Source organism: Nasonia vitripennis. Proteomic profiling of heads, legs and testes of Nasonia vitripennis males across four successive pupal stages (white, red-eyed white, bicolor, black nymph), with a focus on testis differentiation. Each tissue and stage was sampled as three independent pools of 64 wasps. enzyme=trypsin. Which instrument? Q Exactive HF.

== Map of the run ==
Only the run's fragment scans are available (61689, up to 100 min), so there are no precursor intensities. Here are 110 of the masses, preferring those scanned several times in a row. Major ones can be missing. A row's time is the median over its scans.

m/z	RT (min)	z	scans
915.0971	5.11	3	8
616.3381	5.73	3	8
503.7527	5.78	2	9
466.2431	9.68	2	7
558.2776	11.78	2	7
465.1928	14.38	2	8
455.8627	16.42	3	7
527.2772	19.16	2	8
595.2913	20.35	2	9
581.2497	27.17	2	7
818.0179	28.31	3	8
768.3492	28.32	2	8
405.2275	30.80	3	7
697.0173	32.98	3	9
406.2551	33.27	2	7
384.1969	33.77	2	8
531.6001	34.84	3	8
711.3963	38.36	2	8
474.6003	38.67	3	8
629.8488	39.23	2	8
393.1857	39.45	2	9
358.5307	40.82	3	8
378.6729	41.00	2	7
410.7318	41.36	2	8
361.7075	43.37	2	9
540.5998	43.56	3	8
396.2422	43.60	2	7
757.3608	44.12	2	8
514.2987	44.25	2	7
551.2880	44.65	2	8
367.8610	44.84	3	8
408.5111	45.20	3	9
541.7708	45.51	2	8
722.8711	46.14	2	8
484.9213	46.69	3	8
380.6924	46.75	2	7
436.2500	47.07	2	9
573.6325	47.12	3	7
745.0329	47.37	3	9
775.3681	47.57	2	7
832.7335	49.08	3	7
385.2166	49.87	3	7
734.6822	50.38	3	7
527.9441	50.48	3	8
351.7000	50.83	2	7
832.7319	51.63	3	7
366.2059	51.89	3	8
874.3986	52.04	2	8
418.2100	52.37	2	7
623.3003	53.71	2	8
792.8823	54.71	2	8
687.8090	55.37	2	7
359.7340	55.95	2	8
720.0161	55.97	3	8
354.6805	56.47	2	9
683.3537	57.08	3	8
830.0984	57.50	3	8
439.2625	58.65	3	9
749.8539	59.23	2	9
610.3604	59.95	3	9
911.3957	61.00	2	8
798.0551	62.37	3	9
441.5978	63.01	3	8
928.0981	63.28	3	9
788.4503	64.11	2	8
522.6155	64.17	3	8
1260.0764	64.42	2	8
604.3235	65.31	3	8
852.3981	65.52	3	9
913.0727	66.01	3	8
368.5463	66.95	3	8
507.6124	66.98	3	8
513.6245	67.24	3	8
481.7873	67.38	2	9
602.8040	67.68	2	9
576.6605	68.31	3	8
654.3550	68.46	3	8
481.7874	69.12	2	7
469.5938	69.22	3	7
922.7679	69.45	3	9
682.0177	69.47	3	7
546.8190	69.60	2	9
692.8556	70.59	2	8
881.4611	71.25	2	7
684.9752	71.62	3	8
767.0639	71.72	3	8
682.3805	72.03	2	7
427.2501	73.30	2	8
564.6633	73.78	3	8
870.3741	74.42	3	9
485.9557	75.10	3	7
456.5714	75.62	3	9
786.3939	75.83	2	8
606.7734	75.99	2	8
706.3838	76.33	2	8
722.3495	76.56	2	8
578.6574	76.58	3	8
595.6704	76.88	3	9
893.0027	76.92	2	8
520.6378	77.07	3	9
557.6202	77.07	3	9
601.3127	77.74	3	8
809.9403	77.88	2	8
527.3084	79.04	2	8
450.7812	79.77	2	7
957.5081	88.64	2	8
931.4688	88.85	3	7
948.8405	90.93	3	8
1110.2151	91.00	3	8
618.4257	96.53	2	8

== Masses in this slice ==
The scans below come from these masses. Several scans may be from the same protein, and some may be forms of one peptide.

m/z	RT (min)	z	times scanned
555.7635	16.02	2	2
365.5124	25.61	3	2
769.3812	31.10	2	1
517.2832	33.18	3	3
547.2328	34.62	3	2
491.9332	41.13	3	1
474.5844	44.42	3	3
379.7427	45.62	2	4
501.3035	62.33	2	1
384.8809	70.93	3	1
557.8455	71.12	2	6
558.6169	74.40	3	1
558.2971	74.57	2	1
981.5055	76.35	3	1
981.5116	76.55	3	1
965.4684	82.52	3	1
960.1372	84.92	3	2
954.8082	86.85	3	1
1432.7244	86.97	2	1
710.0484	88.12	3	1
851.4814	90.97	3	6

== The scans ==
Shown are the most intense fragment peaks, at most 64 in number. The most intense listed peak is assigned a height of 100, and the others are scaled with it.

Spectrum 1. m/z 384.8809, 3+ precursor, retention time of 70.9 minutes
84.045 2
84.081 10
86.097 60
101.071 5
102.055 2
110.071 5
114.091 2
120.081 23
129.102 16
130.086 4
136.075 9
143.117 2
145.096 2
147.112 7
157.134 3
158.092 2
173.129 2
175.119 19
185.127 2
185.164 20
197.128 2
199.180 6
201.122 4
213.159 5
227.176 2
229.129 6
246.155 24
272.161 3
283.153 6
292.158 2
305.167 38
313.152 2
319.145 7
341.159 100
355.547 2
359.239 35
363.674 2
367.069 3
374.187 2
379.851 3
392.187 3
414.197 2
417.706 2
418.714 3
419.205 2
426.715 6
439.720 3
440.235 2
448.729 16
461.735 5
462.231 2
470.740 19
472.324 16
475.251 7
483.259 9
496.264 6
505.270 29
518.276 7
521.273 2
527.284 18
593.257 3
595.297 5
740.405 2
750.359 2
Peak assignments:
mz,ion
175.119,y_1
246.155,y_2
359.239,y_3
472.324,y_4
313.152,y_5^2
363.674,y_6^2
414.197,y_7^2
470.740,y_8^2
527.284,y_9^2
213.159,b_2
158.092,y_1-NH3
229.129,y_2-NH3
461.735,y_8-H2O^2
462.231,y_8-NH3^2
518.276,y_9-H2O^2
185.164,a_2
86.097,imm L/I
Possible peptides:
  VLITTDLLAR and a calcium ion in place of two protons (+37.947 Da), position not fixed by the fragments, highly likely
Protein: Eukaryotic initiation factor 4A (A0A7M7Q204)

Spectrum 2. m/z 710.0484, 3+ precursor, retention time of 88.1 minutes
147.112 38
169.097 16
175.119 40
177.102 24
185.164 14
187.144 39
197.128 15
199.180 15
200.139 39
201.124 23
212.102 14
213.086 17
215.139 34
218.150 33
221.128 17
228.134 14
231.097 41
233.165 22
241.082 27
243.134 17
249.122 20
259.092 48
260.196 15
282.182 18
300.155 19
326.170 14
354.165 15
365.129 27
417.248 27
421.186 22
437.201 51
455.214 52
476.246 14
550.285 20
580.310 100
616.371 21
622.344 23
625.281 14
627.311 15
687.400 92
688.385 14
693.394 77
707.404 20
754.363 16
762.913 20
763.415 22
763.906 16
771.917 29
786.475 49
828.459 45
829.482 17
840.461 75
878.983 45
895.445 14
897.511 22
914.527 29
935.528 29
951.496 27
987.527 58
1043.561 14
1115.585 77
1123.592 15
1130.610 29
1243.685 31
Peak assignments:
mz,ion
175.119,y_1
417.248,y_3
580.310,y_4
693.394,y_5
840.461,y_6
987.527,y_7
1115.585,y_8
1243.685,y_9
622.344,y_9^2
707.404,y_11^2
771.917,y_12^2
828.459,y_13^2
878.983,y_14^2
935.528,y_15^2
259.092,b_2
762.913,y_12-H2O^2
763.415,y_12-NH3^2
241.082,b_2-H2O
354.165,b_3-H2O
455.214,b_4-H2O
754.363,b_7-H2O
1123.592,b_10-H2O
231.097,a_2
187.144,LT-CO internal
197.128,LT-H2O internal
215.139,LT internal
243.134,EL internal
300.155,LEG internal
Possible peptides:
  EELTLEGIKQFFIYIER, almost certain
Protein: Eukaryotic initiation factor 4A (A0A7M7Q204)

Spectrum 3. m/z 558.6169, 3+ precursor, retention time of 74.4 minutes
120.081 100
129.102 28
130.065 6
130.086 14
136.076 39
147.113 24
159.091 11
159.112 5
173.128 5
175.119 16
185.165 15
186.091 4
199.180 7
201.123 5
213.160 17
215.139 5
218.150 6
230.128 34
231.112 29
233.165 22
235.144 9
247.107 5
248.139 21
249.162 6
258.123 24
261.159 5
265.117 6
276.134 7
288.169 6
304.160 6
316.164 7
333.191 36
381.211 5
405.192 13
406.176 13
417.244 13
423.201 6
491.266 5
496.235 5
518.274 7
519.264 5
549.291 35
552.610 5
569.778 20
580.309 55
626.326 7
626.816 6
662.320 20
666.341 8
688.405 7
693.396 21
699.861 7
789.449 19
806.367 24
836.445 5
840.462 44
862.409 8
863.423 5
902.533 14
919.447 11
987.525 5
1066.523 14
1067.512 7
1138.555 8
Peak assignments:
mz,ion
147.113,y_1
333.191,y_2
862.409,y_6
1138.555,y_8
569.778,y_8^2
626.326,y_9^2
699.861,y_10^2
276.134,b_2
423.201,b_3
549.291,b_8^2
129.102,y_1-H2O
130.086,y_1-NH3
316.164,y_2-NH3
258.123,b_2-H2O
405.192,b_3-H2O
406.176,b_3-NH3
518.274,b_4-H2O
519.264,b_4-NH3
662.320,b_10-H2O^2
248.139,a_2
552.610,parent-H2O^3
233.165,FI-CO internal
261.159,FI internal
120.081,imm F
136.076,imm Y
159.091,imm W
Possible peptides:
  QFFIYIEREDWK, almost certain
Protein: Eukaryotic initiation factor 4A (A0A7M7Q204)

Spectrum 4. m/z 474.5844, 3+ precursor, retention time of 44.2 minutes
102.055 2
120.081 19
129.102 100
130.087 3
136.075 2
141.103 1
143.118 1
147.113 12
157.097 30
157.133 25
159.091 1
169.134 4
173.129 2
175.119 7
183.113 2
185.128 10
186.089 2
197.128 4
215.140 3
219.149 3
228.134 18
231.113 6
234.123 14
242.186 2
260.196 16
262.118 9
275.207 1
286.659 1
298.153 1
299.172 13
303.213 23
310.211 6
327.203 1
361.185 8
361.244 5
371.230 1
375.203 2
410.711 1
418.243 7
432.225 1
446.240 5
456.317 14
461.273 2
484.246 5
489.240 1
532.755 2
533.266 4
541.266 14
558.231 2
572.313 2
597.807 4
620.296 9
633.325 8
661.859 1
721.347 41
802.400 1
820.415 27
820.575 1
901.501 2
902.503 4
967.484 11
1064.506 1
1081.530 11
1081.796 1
Peak assignments:
mz,ion
175.119,y_1
303.213,y_2
418.243,y_3
533.266,y_4
620.296,y_5
721.347,y_6
820.415,y_7
410.711,y_7^2
967.484,y_8
484.246,y_8^2
1081.530,y_9
541.266,y_9^2
597.807,y_10^2
633.325,y_11^2
157.097,b_2
228.134,b_3
802.400,y_7-H2O
1064.506,y_9-NH3
532.755,y_9-NH3^2
129.102,a_2
157.133,AI-CO internal
185.128,AI internal
234.123,NF-CO internal
262.118,NF internal
299.172,AIN internal
361.185,NFV internal
375.203,INF internal
446.240,AINF internal
120.081,imm F
Possible peptides:
  GVAINFVTSDDKR, almost certain
Protein: Eukaryotic initiation factor 4A (A0A7M7Q204)

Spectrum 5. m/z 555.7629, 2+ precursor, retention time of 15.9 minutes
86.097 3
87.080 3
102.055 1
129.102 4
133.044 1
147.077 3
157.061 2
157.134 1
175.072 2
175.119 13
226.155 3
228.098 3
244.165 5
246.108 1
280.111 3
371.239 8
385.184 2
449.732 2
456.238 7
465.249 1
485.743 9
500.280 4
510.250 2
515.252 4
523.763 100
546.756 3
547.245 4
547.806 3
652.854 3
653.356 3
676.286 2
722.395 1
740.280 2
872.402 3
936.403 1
Peak assignments:
mz,ion
175.119,y_1
371.239,y_3
500.280,y_4
740.280,b_5
936.403,b_7
676.286,b_5-CH4SO
872.402,b_7-CH4SO
133.044,a_1
280.111,a_2
523.763,parent-CH4SO^2
546.756,parent-H2O^2
547.245,parent-NH3^2
102.055,imm E
Possible peptides:
  C[Carbamidomethyl]FM[Oxidation]REPVR, highly likely
Protein: Eukaryotic initiation factor 4A (A0A7M7Q204)

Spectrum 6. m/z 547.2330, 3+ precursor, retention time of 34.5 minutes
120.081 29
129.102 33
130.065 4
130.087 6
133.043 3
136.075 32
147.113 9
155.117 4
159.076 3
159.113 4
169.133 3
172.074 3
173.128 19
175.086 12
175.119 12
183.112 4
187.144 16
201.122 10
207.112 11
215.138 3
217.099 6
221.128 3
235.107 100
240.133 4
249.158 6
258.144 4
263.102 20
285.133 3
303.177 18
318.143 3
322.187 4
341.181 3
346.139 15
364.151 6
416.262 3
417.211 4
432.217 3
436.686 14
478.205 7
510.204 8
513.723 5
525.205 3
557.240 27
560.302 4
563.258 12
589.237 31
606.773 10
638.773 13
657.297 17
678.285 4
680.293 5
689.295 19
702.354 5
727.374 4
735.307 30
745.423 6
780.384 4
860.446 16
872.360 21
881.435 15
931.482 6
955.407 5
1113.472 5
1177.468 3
Peak assignments:
mz,ion
175.119,y_1
303.177,y_2
432.217,y_3
563.258,y_4
678.285,y_5
735.307,y_6
872.360,y_7
436.686,y_7^2
510.204,y_8^2
1177.468,y_10
589.237,y_10^2
638.773,y_11^2
689.295,y_12^2
263.102,b_2
364.151,b_3
955.407,y_8-CH4SO
478.205,y_8-CH4SO^2
1113.472,y_10-CH4SO
557.240,y_10-CH4SO^2
606.773,y_11-CH4SO^2
657.297,y_12-CH4SO^2
680.293,y_12-H2O^2
346.139,b_3-H2O
235.107,a_2
159.076,SA internal
173.128,TV-CO internal
183.112,TV-H2O internal
201.122,TV internal
240.133,VSA-H2O internal
258.144,VSA internal
120.081,imm F
Possible peptides:
  DFTVSAM[Oxidation]HGDMEQR, almost certain
Protein: Eukaryotic initiation factor 4A (A0A7M7Q204)

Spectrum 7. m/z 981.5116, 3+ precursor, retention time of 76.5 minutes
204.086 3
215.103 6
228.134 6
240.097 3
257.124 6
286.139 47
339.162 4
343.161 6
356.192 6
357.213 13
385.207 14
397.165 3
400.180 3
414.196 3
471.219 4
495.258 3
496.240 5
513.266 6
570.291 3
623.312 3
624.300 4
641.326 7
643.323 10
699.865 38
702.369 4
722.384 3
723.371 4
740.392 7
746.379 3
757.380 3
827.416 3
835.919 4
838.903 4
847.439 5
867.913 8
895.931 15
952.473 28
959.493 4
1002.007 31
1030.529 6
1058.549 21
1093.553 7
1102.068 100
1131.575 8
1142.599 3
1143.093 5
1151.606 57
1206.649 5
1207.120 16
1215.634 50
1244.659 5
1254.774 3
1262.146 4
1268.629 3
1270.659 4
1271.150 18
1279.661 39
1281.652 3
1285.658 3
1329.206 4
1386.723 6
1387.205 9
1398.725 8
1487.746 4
Peak assignments:
mz,ion
702.369,y_5
643.323,y_10^2
1398.725,y_11
699.865,y_11^2
757.380,y_12^2
838.903,y_13^2
895.931,y_14^2
952.473,y_15^2
1002.007,y_16^2
1058.549,y_17^2
1102.068,y_18^2
1151.606,y_19^2
1215.634,y_20^2
1279.661,y_21^2
1329.206,y_22^2
286.139,b_3
385.207,b_4
513.266,b_5
641.326,b_6
740.392,b_7
827.416,b_8
1093.553,y_18-NH3^2
1142.599,y_19-H2O^2
1143.093,y_19-NH3^2
1207.120,y_20-NH3^2
1270.659,y_21-H2O^2
1271.150,y_21-NH3^2
495.258,b_5-H2O
496.240,b_5-NH3
623.312,b_6-H2O
624.300,b_6-NH3
722.384,b_7-H2O
723.371,b_7-NH3
357.213,a_4
215.103,DV internal
228.134,VQ internal
257.124,QQ internal
343.161,DVQ internal
356.192,VQQ internal
471.219,DVQQ internal
Possible peptides:
  GIDVQQVSLVINYDLPSNRENYIHR, almost certain
Protein: Eukaryotic initiation factor 4A (A0A7M7Q204)

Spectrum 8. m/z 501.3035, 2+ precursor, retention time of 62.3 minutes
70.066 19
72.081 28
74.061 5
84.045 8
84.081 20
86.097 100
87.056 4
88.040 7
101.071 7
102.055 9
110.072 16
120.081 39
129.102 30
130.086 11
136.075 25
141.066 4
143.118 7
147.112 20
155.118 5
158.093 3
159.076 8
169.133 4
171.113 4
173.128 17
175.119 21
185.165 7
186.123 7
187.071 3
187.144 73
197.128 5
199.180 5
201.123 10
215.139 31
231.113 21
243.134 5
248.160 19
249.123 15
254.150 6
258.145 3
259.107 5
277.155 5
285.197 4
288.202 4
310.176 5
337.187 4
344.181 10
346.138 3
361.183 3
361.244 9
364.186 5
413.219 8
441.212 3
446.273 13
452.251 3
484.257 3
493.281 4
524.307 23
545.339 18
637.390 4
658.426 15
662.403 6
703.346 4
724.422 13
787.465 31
Peak assignments:
mz,ion
175.119,y_1
446.273,y_4
545.339,y_5
658.426,y_6
787.465,y_7
215.139,b_2
344.181,b_3
158.093,y_1-NH3
197.128,b_2-H2O
74.061,a_1
187.144,a_2
173.128,SL-CO internal
201.123,SL internal
243.134,LE internal
72.081,imm V
84.045,imm E-H2O
86.097,imm L/I
102.055,imm E
Possible peptides:
  TLEIVSLAR, almost certain
Protein: Ubiquitin-like modifier-activating enzyme ATG7 (A0A7M7QXX2)
Likely co-fragmented peptide: EFSIYLTK, 2+, precursor 500.77. Ions: y_1 147.112, y_2 248.160, y_3 361.244, y_4 524.307, y_5 637.390, y_6 724.422

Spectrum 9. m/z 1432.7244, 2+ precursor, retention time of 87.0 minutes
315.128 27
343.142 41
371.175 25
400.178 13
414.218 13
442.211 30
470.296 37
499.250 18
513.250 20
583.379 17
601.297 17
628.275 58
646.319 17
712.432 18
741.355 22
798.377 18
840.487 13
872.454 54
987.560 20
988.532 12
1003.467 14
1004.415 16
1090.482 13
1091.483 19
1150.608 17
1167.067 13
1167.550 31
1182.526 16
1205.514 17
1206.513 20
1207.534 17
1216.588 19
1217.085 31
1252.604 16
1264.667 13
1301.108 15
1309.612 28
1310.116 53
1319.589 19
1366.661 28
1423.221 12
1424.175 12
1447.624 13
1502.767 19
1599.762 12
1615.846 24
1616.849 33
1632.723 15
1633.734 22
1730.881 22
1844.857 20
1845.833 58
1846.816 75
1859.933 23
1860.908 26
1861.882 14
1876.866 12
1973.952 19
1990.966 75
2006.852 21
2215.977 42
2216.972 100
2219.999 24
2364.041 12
Peak assignments:
mz,ion
1599.762,y_14
1876.866,y_16
470.296,b_4
583.379,b_5
712.432,b_6
840.487,b_7
987.560,b_8
1150.608,b_9
1264.667,b_10
1502.767,b_12
1615.846,b_13
1730.881,b_14
1859.933,b_15
1990.966,b_16
1167.550,b_19^2
1217.085,b_20^2
1252.604,b_21^2
1310.116,b_22^2
1366.661,b_23^2
1003.467,y_17-H2O^2
1973.952,b_16-NH3
1301.108,b_22-H2O^2
1423.221,parent-H2O^2
1616.849,b_13 iso1
Possible peptides:
  ILKDIEQFYNTHIDEMPMN[Deamidated]VADLI at M+1, highly likely
Protein: Eukaryotic initiation factor 4A (A0A7M7Q204)

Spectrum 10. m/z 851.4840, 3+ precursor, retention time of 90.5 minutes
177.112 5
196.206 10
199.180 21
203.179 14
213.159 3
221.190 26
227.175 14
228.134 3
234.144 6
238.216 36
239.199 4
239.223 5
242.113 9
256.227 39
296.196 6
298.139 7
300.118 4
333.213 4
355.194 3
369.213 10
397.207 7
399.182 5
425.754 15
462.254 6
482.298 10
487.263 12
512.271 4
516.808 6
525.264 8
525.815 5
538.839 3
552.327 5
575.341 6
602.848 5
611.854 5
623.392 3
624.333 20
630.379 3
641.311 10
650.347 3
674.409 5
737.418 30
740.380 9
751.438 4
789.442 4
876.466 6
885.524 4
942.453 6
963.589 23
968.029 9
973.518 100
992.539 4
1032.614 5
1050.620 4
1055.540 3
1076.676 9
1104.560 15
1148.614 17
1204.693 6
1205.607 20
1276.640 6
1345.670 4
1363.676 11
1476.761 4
Peak assignments:
mz,ion
234.144,y_2
333.213,y_3
462.254,y_4
575.341,y_5
674.409,y_6
789.442,y_7
876.466,y_8
973.518,y_9
487.263,y_9^2
1104.560,y_10
1205.607,y_11
1276.640,y_12
1363.676,y_13
1476.761,y_14
227.175,b_2
751.438,b_7
963.589,b_9
1076.676,b_10
1345.670,y_13-H2O
199.180,a_2
213.159,VI internal
228.134,VQ internal
298.139,PAE internal
300.118,PSD internal
397.207,PAEV internal
512.271,PSDVL internal
525.264,PAEVQ internal
624.333,PAEVQV internal
641.311,PSDVLE internal
Possible peptides:
  LLPAEVQVILLSATMPSDVLEVSK, almost certain
Protein: Eukaryotic initiation factor 4A (A0A7M7Q204)

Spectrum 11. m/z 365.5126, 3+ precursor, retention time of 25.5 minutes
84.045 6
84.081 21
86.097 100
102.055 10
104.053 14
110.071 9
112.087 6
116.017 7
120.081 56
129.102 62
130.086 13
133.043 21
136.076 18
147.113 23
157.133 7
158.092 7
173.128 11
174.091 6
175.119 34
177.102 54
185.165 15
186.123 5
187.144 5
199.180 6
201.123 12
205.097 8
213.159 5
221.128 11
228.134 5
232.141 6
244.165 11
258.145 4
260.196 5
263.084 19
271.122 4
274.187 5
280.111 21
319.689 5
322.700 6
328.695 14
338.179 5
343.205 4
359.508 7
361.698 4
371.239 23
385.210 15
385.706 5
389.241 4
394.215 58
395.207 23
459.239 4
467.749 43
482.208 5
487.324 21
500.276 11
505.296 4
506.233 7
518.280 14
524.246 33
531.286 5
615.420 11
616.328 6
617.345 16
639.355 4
Peak assignments:
mz,ion
175.119,y_1
274.187,y_2
371.239,y_3
186.123,y_3^2
328.695,y_5^2
394.215,y_6^2
467.749,y_7^2
158.092,y_1-NH3
639.355,y_5-NH3
319.689,y_5-H2O^2
385.210,y_6-H2O^2
385.706,y_6-NH3^2
459.239,y_7-NH3^2
133.043,a_1
280.111,a_2
359.508,parent-H2O^3
84.045,imm E-H2O
102.055,imm E
104.053,imm M
112.087,imm R-NH3
120.081,imm F
Possible peptides:
  C[Carbamidomethyl]FMREPVR, almost certain
Protein: Eukaryotic initiation factor 4A (A0A7M7Q204)

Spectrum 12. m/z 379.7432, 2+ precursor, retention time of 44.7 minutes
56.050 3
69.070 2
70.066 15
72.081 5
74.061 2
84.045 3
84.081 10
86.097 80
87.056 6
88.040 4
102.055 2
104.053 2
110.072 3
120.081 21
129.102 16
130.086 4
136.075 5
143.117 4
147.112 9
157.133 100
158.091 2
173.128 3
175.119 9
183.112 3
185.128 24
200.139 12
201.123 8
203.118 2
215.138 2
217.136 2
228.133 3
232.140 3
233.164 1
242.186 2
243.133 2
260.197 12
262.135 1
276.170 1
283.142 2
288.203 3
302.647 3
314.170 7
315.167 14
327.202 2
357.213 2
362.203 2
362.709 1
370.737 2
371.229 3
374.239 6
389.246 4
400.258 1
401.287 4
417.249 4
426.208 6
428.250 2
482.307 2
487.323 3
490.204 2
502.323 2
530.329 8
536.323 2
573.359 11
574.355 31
Peak assignments:
mz,ion
147.112,y_1
260.197,y_2
374.239,y_3
487.323,y_4
574.355,y_5
185.128,b_2
129.102,y_1-H2O
130.086,y_1-NH3
242.186,y_2-H2O
357.213,y_3-NH3
157.133,a_2
370.737,parent-H2O^2
371.229,parent-NH3^2
173.128,IS-CO internal
183.112,IS-H2O internal
200.139,LN-CO internal
201.123,IS internal
228.133,LN internal
315.167,SLN internal
428.250,ISLN internal
84.081,imm K-NH3
86.097,imm L/I
87.056,imm N
Possible peptides:
  AISLNLK, highly likely
  ALSLNIK, less likely
Mass alone cannot separate the I and L versions.
Protein: Ubiquitin-like modifier-activating enzyme ATG7 (A0A7M7QXX2)

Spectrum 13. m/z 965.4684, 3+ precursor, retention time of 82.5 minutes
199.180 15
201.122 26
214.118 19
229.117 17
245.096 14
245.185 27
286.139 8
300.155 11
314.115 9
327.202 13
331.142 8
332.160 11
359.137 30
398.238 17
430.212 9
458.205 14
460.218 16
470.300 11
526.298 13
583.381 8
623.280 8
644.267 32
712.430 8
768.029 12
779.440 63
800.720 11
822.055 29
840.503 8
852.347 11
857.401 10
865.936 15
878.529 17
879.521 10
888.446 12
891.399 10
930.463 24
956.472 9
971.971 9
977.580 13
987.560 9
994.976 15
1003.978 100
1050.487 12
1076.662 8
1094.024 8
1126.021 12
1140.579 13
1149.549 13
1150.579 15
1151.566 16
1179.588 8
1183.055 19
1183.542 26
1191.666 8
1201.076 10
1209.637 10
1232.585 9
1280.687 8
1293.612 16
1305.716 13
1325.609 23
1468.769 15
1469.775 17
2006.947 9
Peak assignments:
mz,ion
245.185,y_2
888.446,y_8
470.300,b_4
583.381,b_5
712.430,b_6
987.560,b_8
865.936,b_14^2
930.463,b_15^2
2006.947,b_16
1003.978,b_16^2
1126.021,b_18^2
1183.055,b_19^2
1232.585,b_20^2
1325.609,b_22^2
994.976,b_16-H2O^2
199.180,a_2
286.139,VAD internal
300.155,ADL internal
359.137,PM[Oxidation]N internal
458.205,PM[Oxidation]NV internal
644.267,PM[Oxidation]NVAD internal
Possible peptides:
  ILKDIEQFYNTHIDEM[Oxidation]PM[Oxidation]NVADLI, highly likely
Protein: Eukaryotic initiation factor 4A (A0A7M7Q204)

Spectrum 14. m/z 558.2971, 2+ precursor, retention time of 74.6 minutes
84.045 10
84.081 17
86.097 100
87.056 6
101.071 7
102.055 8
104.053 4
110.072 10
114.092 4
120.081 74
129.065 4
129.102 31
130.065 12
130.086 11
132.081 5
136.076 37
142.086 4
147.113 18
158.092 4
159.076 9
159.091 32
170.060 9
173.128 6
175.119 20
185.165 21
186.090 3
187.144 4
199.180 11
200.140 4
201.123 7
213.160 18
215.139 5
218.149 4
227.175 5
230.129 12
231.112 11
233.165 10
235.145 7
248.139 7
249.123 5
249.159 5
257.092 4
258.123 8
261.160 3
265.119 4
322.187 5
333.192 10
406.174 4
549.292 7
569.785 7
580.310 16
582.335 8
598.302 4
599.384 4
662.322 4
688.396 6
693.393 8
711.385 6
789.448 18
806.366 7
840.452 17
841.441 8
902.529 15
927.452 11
Against scan 2, the neutral mass is about 1012.54 Da lighter. Shared peaks include that scan's y_1, y_4, y_5 and y_6.
Peak assignments:
mz,ion
175.119,y_1
580.310,y_4
693.393,y_5
840.452,y_6
158.092,y_1-NH3
258.123,b_2-H2O
406.174,b_3-NH3
101.071,a_1
248.139,a_2
549.292,parent-H2O^2
233.165,FI-CO internal
261.160,FI internal
84.045,imm E-H2O
86.097,imm L/I
102.055,imm E
120.081,imm F
136.076,imm Y
Possible peptides:
  QFFIYIER, almost certain
Protein: Eukaryotic initiation factor 4A (A0A7M7Q204)

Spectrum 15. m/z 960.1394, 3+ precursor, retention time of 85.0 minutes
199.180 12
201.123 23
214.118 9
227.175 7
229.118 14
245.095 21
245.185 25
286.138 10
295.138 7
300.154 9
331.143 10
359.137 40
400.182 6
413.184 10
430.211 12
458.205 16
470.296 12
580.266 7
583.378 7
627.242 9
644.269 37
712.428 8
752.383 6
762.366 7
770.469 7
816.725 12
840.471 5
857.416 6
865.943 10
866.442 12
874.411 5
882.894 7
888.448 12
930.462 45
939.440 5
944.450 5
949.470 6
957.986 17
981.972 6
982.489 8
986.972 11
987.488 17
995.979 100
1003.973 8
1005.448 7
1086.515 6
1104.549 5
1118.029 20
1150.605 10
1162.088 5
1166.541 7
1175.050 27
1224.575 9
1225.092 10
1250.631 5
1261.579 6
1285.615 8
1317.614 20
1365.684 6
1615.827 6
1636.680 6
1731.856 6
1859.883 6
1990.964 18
Relative to scan 13, the neutral mass is about 15.99 Da lighter. Recurring here: that scan's b_4, b_5, b_6, b_14^2, b_15^2, y_2 and y_8. Moved by the same mass, divided by the ion's charge: scan 13's b_16 to 1990.964, b_16^2 to 995.979, b_18^2 to 1118.029, b_19^2 to 1175.050, b_20^2 to 1224.575.
Peak assignments:
mz,ion
245.185,y_2
888.448,y_8
227.175,b_2
470.296,b_4
583.378,b_5
712.428,b_6
840.471,b_7
1150.605,b_9
1365.684,b_11
1615.827,b_13
865.943,b_14^2
1859.883,b_15
930.462,b_15^2
1990.964,b_16
995.979,b_16^2
1118.029,b_18^2
1175.050,b_19^2
1224.575,b_20^2
1317.614,b_22^2
857.416,b_14-NH3^2
986.972,b_16-H2O^2
987.488,b_16-NH3^2
1166.541,b_19-NH3^2
199.180,a_2
201.123,DI-CO internal
214.118,NV internal
229.118,DI internal
245.095,PM[Oxidation] internal
286.138,VAD internal
300.154,ADL internal
359.137,PM[Oxidation]N internal
400.182,NVAD internal
458.205,PM[Oxidation]NV internal
644.269,PM[Oxidation]NVAD internal
866.442,b_14^2 iso1
Possible peptides:
  ILKDIEQFYNTHIDEMPM[Oxidation]NVADLI, almost certain
Protein: Eukaryotic initiation factor 4A (A0A7M7Q204)

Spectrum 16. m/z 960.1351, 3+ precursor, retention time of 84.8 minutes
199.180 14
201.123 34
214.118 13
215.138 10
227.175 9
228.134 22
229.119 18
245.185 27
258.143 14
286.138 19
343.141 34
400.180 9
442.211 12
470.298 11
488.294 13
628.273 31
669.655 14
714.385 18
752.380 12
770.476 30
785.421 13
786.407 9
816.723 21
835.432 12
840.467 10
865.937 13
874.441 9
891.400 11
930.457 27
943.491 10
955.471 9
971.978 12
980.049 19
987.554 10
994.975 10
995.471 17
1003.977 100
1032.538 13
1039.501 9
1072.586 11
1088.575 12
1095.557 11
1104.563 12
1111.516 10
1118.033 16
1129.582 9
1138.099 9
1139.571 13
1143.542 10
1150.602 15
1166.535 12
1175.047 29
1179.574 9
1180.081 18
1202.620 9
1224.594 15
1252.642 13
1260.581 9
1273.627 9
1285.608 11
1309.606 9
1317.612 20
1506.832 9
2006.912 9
The same precursor as scan 15 and at about the same time. A modification may sit on another residue here, which would move the fragments between the two sites. Recurring here: scan 15's b_9, b_14^2, b_15^2, b_18^2, b_19^2, b_20^2, b_22^2 and y_2.
Peak assignments:
mz,ion
245.185,y_2
227.175,b_2
470.298,b_4
840.467,b_7
987.554,b_8
1150.602,b_9
865.937,b_14^2
930.457,b_15^2
1003.977,b_16^2
1118.033,b_18^2
1175.047,b_19^2
1224.594,b_20^2
1317.612,b_22^2
994.975,b_16-H2O^2
995.471,b_16-NH3^2
1166.535,b_19-NH3^2
199.180,a_2
286.138,VAD internal
343.141,PMN internal
400.180,NVAD internal
442.211,PMNV internal
628.273,PMNVAD internal
Possible peptides:
  ILKDIEQFYNTHIDEM[Oxidation]PMNVADLI, almost certain
Protein: Eukaryotic initiation factor 4A (A0A7M7Q204)

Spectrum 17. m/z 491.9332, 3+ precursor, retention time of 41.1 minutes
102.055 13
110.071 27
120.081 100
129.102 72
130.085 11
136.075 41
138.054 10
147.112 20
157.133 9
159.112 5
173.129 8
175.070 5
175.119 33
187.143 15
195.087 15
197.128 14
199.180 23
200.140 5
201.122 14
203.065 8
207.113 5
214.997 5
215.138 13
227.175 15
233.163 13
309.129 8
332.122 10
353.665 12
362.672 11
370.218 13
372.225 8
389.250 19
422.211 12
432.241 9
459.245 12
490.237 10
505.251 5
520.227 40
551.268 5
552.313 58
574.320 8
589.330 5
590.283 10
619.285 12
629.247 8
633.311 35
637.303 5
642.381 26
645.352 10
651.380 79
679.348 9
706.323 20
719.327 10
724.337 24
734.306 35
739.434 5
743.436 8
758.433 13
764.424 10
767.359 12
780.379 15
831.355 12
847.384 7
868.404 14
Peak assignments:
mz,ion
175.119,y_1
389.250,y_3
552.313,y_4
651.380,y_5
195.087,b_2
309.129,b_3
422.211,b_4
637.303,b_6
724.337,b_7
362.672,b_7^2
372.225,y_3-NH3
505.251,b_5-H2O
706.323,b_7-H2O
353.665,b_7-H2O^2
110.071,imm H
136.075,imm Y
Possible peptides:
  GHNITNSVVYTIR, almost certain
Protein: Ubiquitin-like modifier-activating enzyme ATG7 (A0A7M7QXX2)
Likely co-fragmented peptide: HC[Carbamidomethyl]SMLQEMHFR, 3+, precursor 492.55. Ions: y_3 459.245, y_4 590.283, y_5 719.327, y_6 847.384

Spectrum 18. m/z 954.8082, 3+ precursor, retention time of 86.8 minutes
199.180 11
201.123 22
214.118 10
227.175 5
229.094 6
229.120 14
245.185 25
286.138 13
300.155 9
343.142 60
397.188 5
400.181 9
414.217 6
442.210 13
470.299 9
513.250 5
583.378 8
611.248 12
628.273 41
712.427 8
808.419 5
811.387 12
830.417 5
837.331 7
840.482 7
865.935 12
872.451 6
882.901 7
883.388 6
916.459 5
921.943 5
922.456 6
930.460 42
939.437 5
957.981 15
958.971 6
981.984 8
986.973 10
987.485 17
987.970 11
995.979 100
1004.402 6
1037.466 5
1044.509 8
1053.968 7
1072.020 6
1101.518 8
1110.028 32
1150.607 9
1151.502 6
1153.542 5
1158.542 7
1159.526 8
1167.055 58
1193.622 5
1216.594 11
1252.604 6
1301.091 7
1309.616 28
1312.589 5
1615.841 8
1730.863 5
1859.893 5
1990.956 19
Compared with scan 16, the neutral mass is about 15.98 Da lighter. Shared peaks include that scan's b_2, b_4, b_7, b_9, b_14^2, b_15^2 and y_2. Moved by the same mass, divided by the ion's charge: scan 16's b_16^2 to 995.979, b_18^2 to 1110.028, b_19^2 to 1167.055, b_20^2 to 1216.594, b_22^2 to 1309.616.
Peak assignments:
mz,ion
245.185,y_2
872.451,y_8
227.175,b_2
470.299,b_4
583.378,b_5
712.427,b_6
840.482,b_7
1150.607,b_9
1615.841,b_13
808.419,b_13^2
1730.863,b_14
865.935,b_14^2
1859.893,b_15
930.460,b_15^2
1990.956,b_16
995.979,b_16^2
1044.509,b_17^2
1110.028,b_18^2
1167.055,b_19^2
1216.594,b_20^2
1309.616,b_22^2
921.943,b_15-NH3^2
986.973,b_16-H2O^2
1101.518,b_18-NH3^2
1158.542,b_19-NH3^2
1301.091,b_22-NH3^2
199.180,a_2
214.118,NV internal
286.138,VAD internal
300.155,ADL internal
343.142,PMN internal
400.181,NVAD internal
442.210,PMNV internal
513.250,PMNVA internal
628.273,PMNVAD internal
Possible peptides:
  ILKDIEQFYNTHIDEMPMNVADLI, almost certain
Protein: Eukaryotic initiation factor 4A (A0A7M7Q204)

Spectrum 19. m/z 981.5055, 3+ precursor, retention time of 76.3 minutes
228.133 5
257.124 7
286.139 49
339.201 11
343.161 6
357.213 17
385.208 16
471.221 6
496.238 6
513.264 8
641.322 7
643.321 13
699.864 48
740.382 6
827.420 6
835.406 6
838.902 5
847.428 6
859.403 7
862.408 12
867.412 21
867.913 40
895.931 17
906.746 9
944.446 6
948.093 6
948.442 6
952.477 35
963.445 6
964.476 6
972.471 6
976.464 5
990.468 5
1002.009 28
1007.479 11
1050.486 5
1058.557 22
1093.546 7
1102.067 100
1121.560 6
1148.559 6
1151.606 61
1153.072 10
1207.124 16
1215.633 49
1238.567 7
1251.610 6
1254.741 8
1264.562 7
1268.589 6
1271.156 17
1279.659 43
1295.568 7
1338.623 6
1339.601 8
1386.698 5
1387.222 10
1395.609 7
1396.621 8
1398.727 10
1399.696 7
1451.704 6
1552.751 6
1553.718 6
The same precursor as scan 7 and at about the same time. The peaks in common include that scan's y_14^2, y_15^2, y_16^2, y_17^2, y_18^2, y_19^2, y_20^2 and y_21^2.
Peak assignments:
mz,ion
643.321,y_10^2
1398.727,y_11
699.864,y_11^2
838.902,y_13^2
895.931,y_14^2
952.477,y_15^2
1002.009,y_16^2
1058.557,y_17^2
1102.067,y_18^2
1151.606,y_19^2
1215.633,y_20^2
1279.659,y_21^2
1386.698,y_23^2
286.139,b_3
385.208,b_4
513.264,b_5
641.322,b_6
740.382,b_7
827.420,b_8
1268.589,y_10-NH3
1093.546,y_18-NH3^2
1207.124,y_20-NH3^2
1271.156,y_21-NH3^2
496.238,b_5-NH3
357.213,a_4
228.133,VQ internal
257.124,QQ internal
343.161,DVQ internal
471.221,DVQQ internal
Possible peptides:
  GIDVQQVSLVINYDLPSNRENYIHR, almost certain
Protein: Eukaryotic initiation factor 4A (A0A7M7Q204)

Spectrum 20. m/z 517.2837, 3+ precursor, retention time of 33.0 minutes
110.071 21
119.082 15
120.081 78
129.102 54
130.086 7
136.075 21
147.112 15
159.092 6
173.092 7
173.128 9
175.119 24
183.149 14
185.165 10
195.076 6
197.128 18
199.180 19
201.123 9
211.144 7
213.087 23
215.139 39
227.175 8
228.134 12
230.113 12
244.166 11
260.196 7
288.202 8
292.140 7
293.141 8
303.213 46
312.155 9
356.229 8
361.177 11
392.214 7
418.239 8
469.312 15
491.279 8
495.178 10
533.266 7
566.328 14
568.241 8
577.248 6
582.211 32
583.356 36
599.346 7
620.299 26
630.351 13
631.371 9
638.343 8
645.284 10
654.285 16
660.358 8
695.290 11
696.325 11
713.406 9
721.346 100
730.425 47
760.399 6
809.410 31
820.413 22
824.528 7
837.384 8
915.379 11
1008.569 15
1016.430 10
Against scan 4, this peptide measures about 128.10 Da heavier. Shared peaks include that scan's y_1, y_2, y_3, y_4, y_5, y_6 and y_7. Moved by the same mass: that scan's b_3 to 356.229 (b_4 here).
Peak assignments:
mz,ion
175.119,y_1
303.213,y_2
418.239,y_3
533.266,y_4
620.299,y_5
721.346,y_6
361.177,y_6^2
820.413,y_7
356.229,b_4
469.312,b_5
583.356,b_6
730.425,b_7
566.328,b_6-NH3
173.128,VT-CO internal
201.123,VT internal
228.134,IN internal
120.081,imm F
Possible peptides:
  KGVAINFVTSDDKR, almost certain
Protein: Eukaryotic initiation factor 4A (A0A7M7Q204)
Likely co-fragmented peptide: ELPGHTGYLSC[Carbamidomethyl]C[Carbamidomethyl]R, 3+, precursor 517.23. Ions: y_3 495.178, y_4 582.211, y_5 695.290, y_7 915.379, y_8 1016.430

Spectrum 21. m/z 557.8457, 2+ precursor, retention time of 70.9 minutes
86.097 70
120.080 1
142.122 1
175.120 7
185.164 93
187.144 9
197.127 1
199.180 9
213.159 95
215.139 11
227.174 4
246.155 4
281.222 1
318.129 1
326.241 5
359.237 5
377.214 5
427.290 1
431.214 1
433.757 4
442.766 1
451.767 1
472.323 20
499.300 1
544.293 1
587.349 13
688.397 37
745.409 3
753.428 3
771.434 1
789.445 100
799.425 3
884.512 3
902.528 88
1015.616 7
Compared with scan 1, the neutral mass is about 37.94 Da lighter. Shared peaks include scan 1's b_2, y_1, y_2, y_3 and y_4. Shifted by that mass, divided by the ion's charge: that scan's y_8^2 to 451.767.
Peak assignments:
mz,ion
175.120,y_1
246.155,y_2
359.237,y_3
472.323,y_4
587.349,y_5
688.397,y_6
789.445,y_7
902.528,y_8
451.767,y_8^2
1015.616,y_9
213.159,b_2
326.241,b_3
427.290,b_4
771.434,y_7-H2O
884.512,y_8-H2O
442.766,y_8-H2O^2
499.300,y_9-H2O^2
185.164,a_2
187.144,IT-CO internal
197.127,IT-H2O internal
199.180,LI-CO internal
215.139,IT internal
227.174,LI internal
318.129,TTD internal
431.214,ITTD internal
86.097,imm L/I
Possible peptides:
  VLITTDLLAR, almost certain
Protein: Eukaryotic initiation factor 4A (A0A7M7Q204)

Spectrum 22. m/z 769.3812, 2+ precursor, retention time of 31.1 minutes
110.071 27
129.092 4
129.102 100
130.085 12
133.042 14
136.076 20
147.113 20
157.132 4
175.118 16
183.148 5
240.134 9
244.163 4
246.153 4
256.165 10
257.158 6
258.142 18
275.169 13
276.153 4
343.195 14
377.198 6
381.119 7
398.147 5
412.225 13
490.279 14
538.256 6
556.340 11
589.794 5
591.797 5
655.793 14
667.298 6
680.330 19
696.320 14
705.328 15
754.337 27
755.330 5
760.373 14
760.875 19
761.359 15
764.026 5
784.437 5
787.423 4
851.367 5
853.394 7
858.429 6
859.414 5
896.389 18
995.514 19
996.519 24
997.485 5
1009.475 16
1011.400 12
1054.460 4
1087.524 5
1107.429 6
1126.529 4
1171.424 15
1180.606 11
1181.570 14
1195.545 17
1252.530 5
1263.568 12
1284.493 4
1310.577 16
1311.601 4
Peak assignments:
mz,ion
147.113,y_1
275.169,y_2
412.225,y_3
680.330,y_5
896.389,y_7
1009.475,y_8
1195.545,y_9
1310.577,y_10
655.793,y_10^2
705.328,y_11^2
343.195,b_3
858.429,b_7
1126.529,b_9
1263.568,b_10
696.320,b_11^2
129.102,y_1-H2O
130.085,y_1-NH3
257.158,y_2-H2O
258.142,y_2-NH3
760.373,parent-H2O^2
760.875,parent-NH3^2
110.071,imm H
Possible peptides:
  KVDWLTDHMHQK, almost certain
Protein: Eukaryotic initiation factor 4A (A0A7M7Q204)

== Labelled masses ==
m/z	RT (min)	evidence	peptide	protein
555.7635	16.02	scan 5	C[Carbamidomethyl]FM[Oxidation]REPVR	Eukaryotic initiation factor 4A (A0A7M7Q204)
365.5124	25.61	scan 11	C[Carbamidomethyl]FMREPVR	Eukaryotic initiation factor 4A (A0A7M7Q204)
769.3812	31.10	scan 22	KVDWLTDHMHQK	Eukaryotic initiation factor 4A (A0A7M7Q204)
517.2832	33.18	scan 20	KGVAINFVTSDDKR	Eukaryotic initiation factor 4A (A0A7M7Q204)
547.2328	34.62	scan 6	DFTVSAM[Oxidation]HGDMEQR	Eukaryotic initiation factor 4A (A0A7M7Q204)
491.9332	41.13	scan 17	GHNITNSVVYTIR	Ubiquitin-like modifier-activating enzyme ATG7 (A0A7M7QXX2)
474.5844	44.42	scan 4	GVAINFVTSDDKR	Eukaryotic initiation factor 4A (A0A7M7Q204)
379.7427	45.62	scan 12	AISLNLK	Ubiquitin-like modifier-activating enzyme ATG7 (A0A7M7QXX2)
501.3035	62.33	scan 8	TLEIVSLAR	Ubiquitin-like modifier-activating enzyme ATG7 (A0A7M7QXX2)
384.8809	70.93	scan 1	VLITTDLLAR with a calcium ion in place of two protons (+37.947 Da); the site is not settled	Eukaryotic initiation factor 4A (A0A7M7Q204)
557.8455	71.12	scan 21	VLITTDLLAR	Eukaryotic initiation factor 4A (A0A7M7Q204)
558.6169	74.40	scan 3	QFFIYIEREDWK	Eukaryotic initiation factor 4A (A0A7M7Q204)
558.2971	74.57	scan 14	QFFIYIER	Eukaryotic initiation factor 4A (A0A7M7Q204)
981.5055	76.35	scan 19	GIDVQQVSLVINYDLPSNRENYIHR	Eukaryotic initiation factor 4A (A0A7M7Q204)
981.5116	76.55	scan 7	GIDVQQVSLVINYDLPSNRENYIHR	Eukaryotic initiation factor 4A (A0A7M7Q204)
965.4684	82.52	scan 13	ILKDIEQFYNTHIDEM[Oxidation]PM[Oxidation]NVADLI	Eukaryotic initiation factor 4A (A0A7M7Q204)
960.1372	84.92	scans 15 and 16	ILKDIEQFYNTHIDEMPM[Oxidation]NVADLI	Eukaryotic initiation factor 4A (A0A7M7Q204)
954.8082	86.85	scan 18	ILKDIEQFYNTHIDEMPMNVADLI	Eukaryotic initiation factor 4A (A0A7M7Q204)
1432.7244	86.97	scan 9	ILKDIEQFYNTHIDEMPMN[Deamidated]VADLI at M+1	Eukaryotic initiation factor 4A (A0A7M7Q204)
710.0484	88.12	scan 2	EELTLEGIKQFFIYIER	Eukaryotic initiation factor 4A (A0A7M7Q204)
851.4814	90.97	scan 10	LLPAEVQVILLSATMPSDVLEVSK	Eukaryotic initiation factor 4A (A0A7M7Q204)

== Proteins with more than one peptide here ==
- Scans 1, 2, 3, 4, 5, 6, 7, 9, 10, 11, 13, 14, 15, 16, 18, 19, 20, 21 and 22: 12 peptides of Eukaryotic initiation factor 4A (A0A7M7Q204). These scans cover residues 217-248, 254-274, 299-324, 340-374 and 384-421 of its 421 residues.
- Scans 8, 12 and 17: 3 peptides of Ubiquitin-like modifier-activating enzyme ATG7 (A0A7M7QXX2). These scans cover residues 201-209, 269-281 and 331-337 of its 695 residues.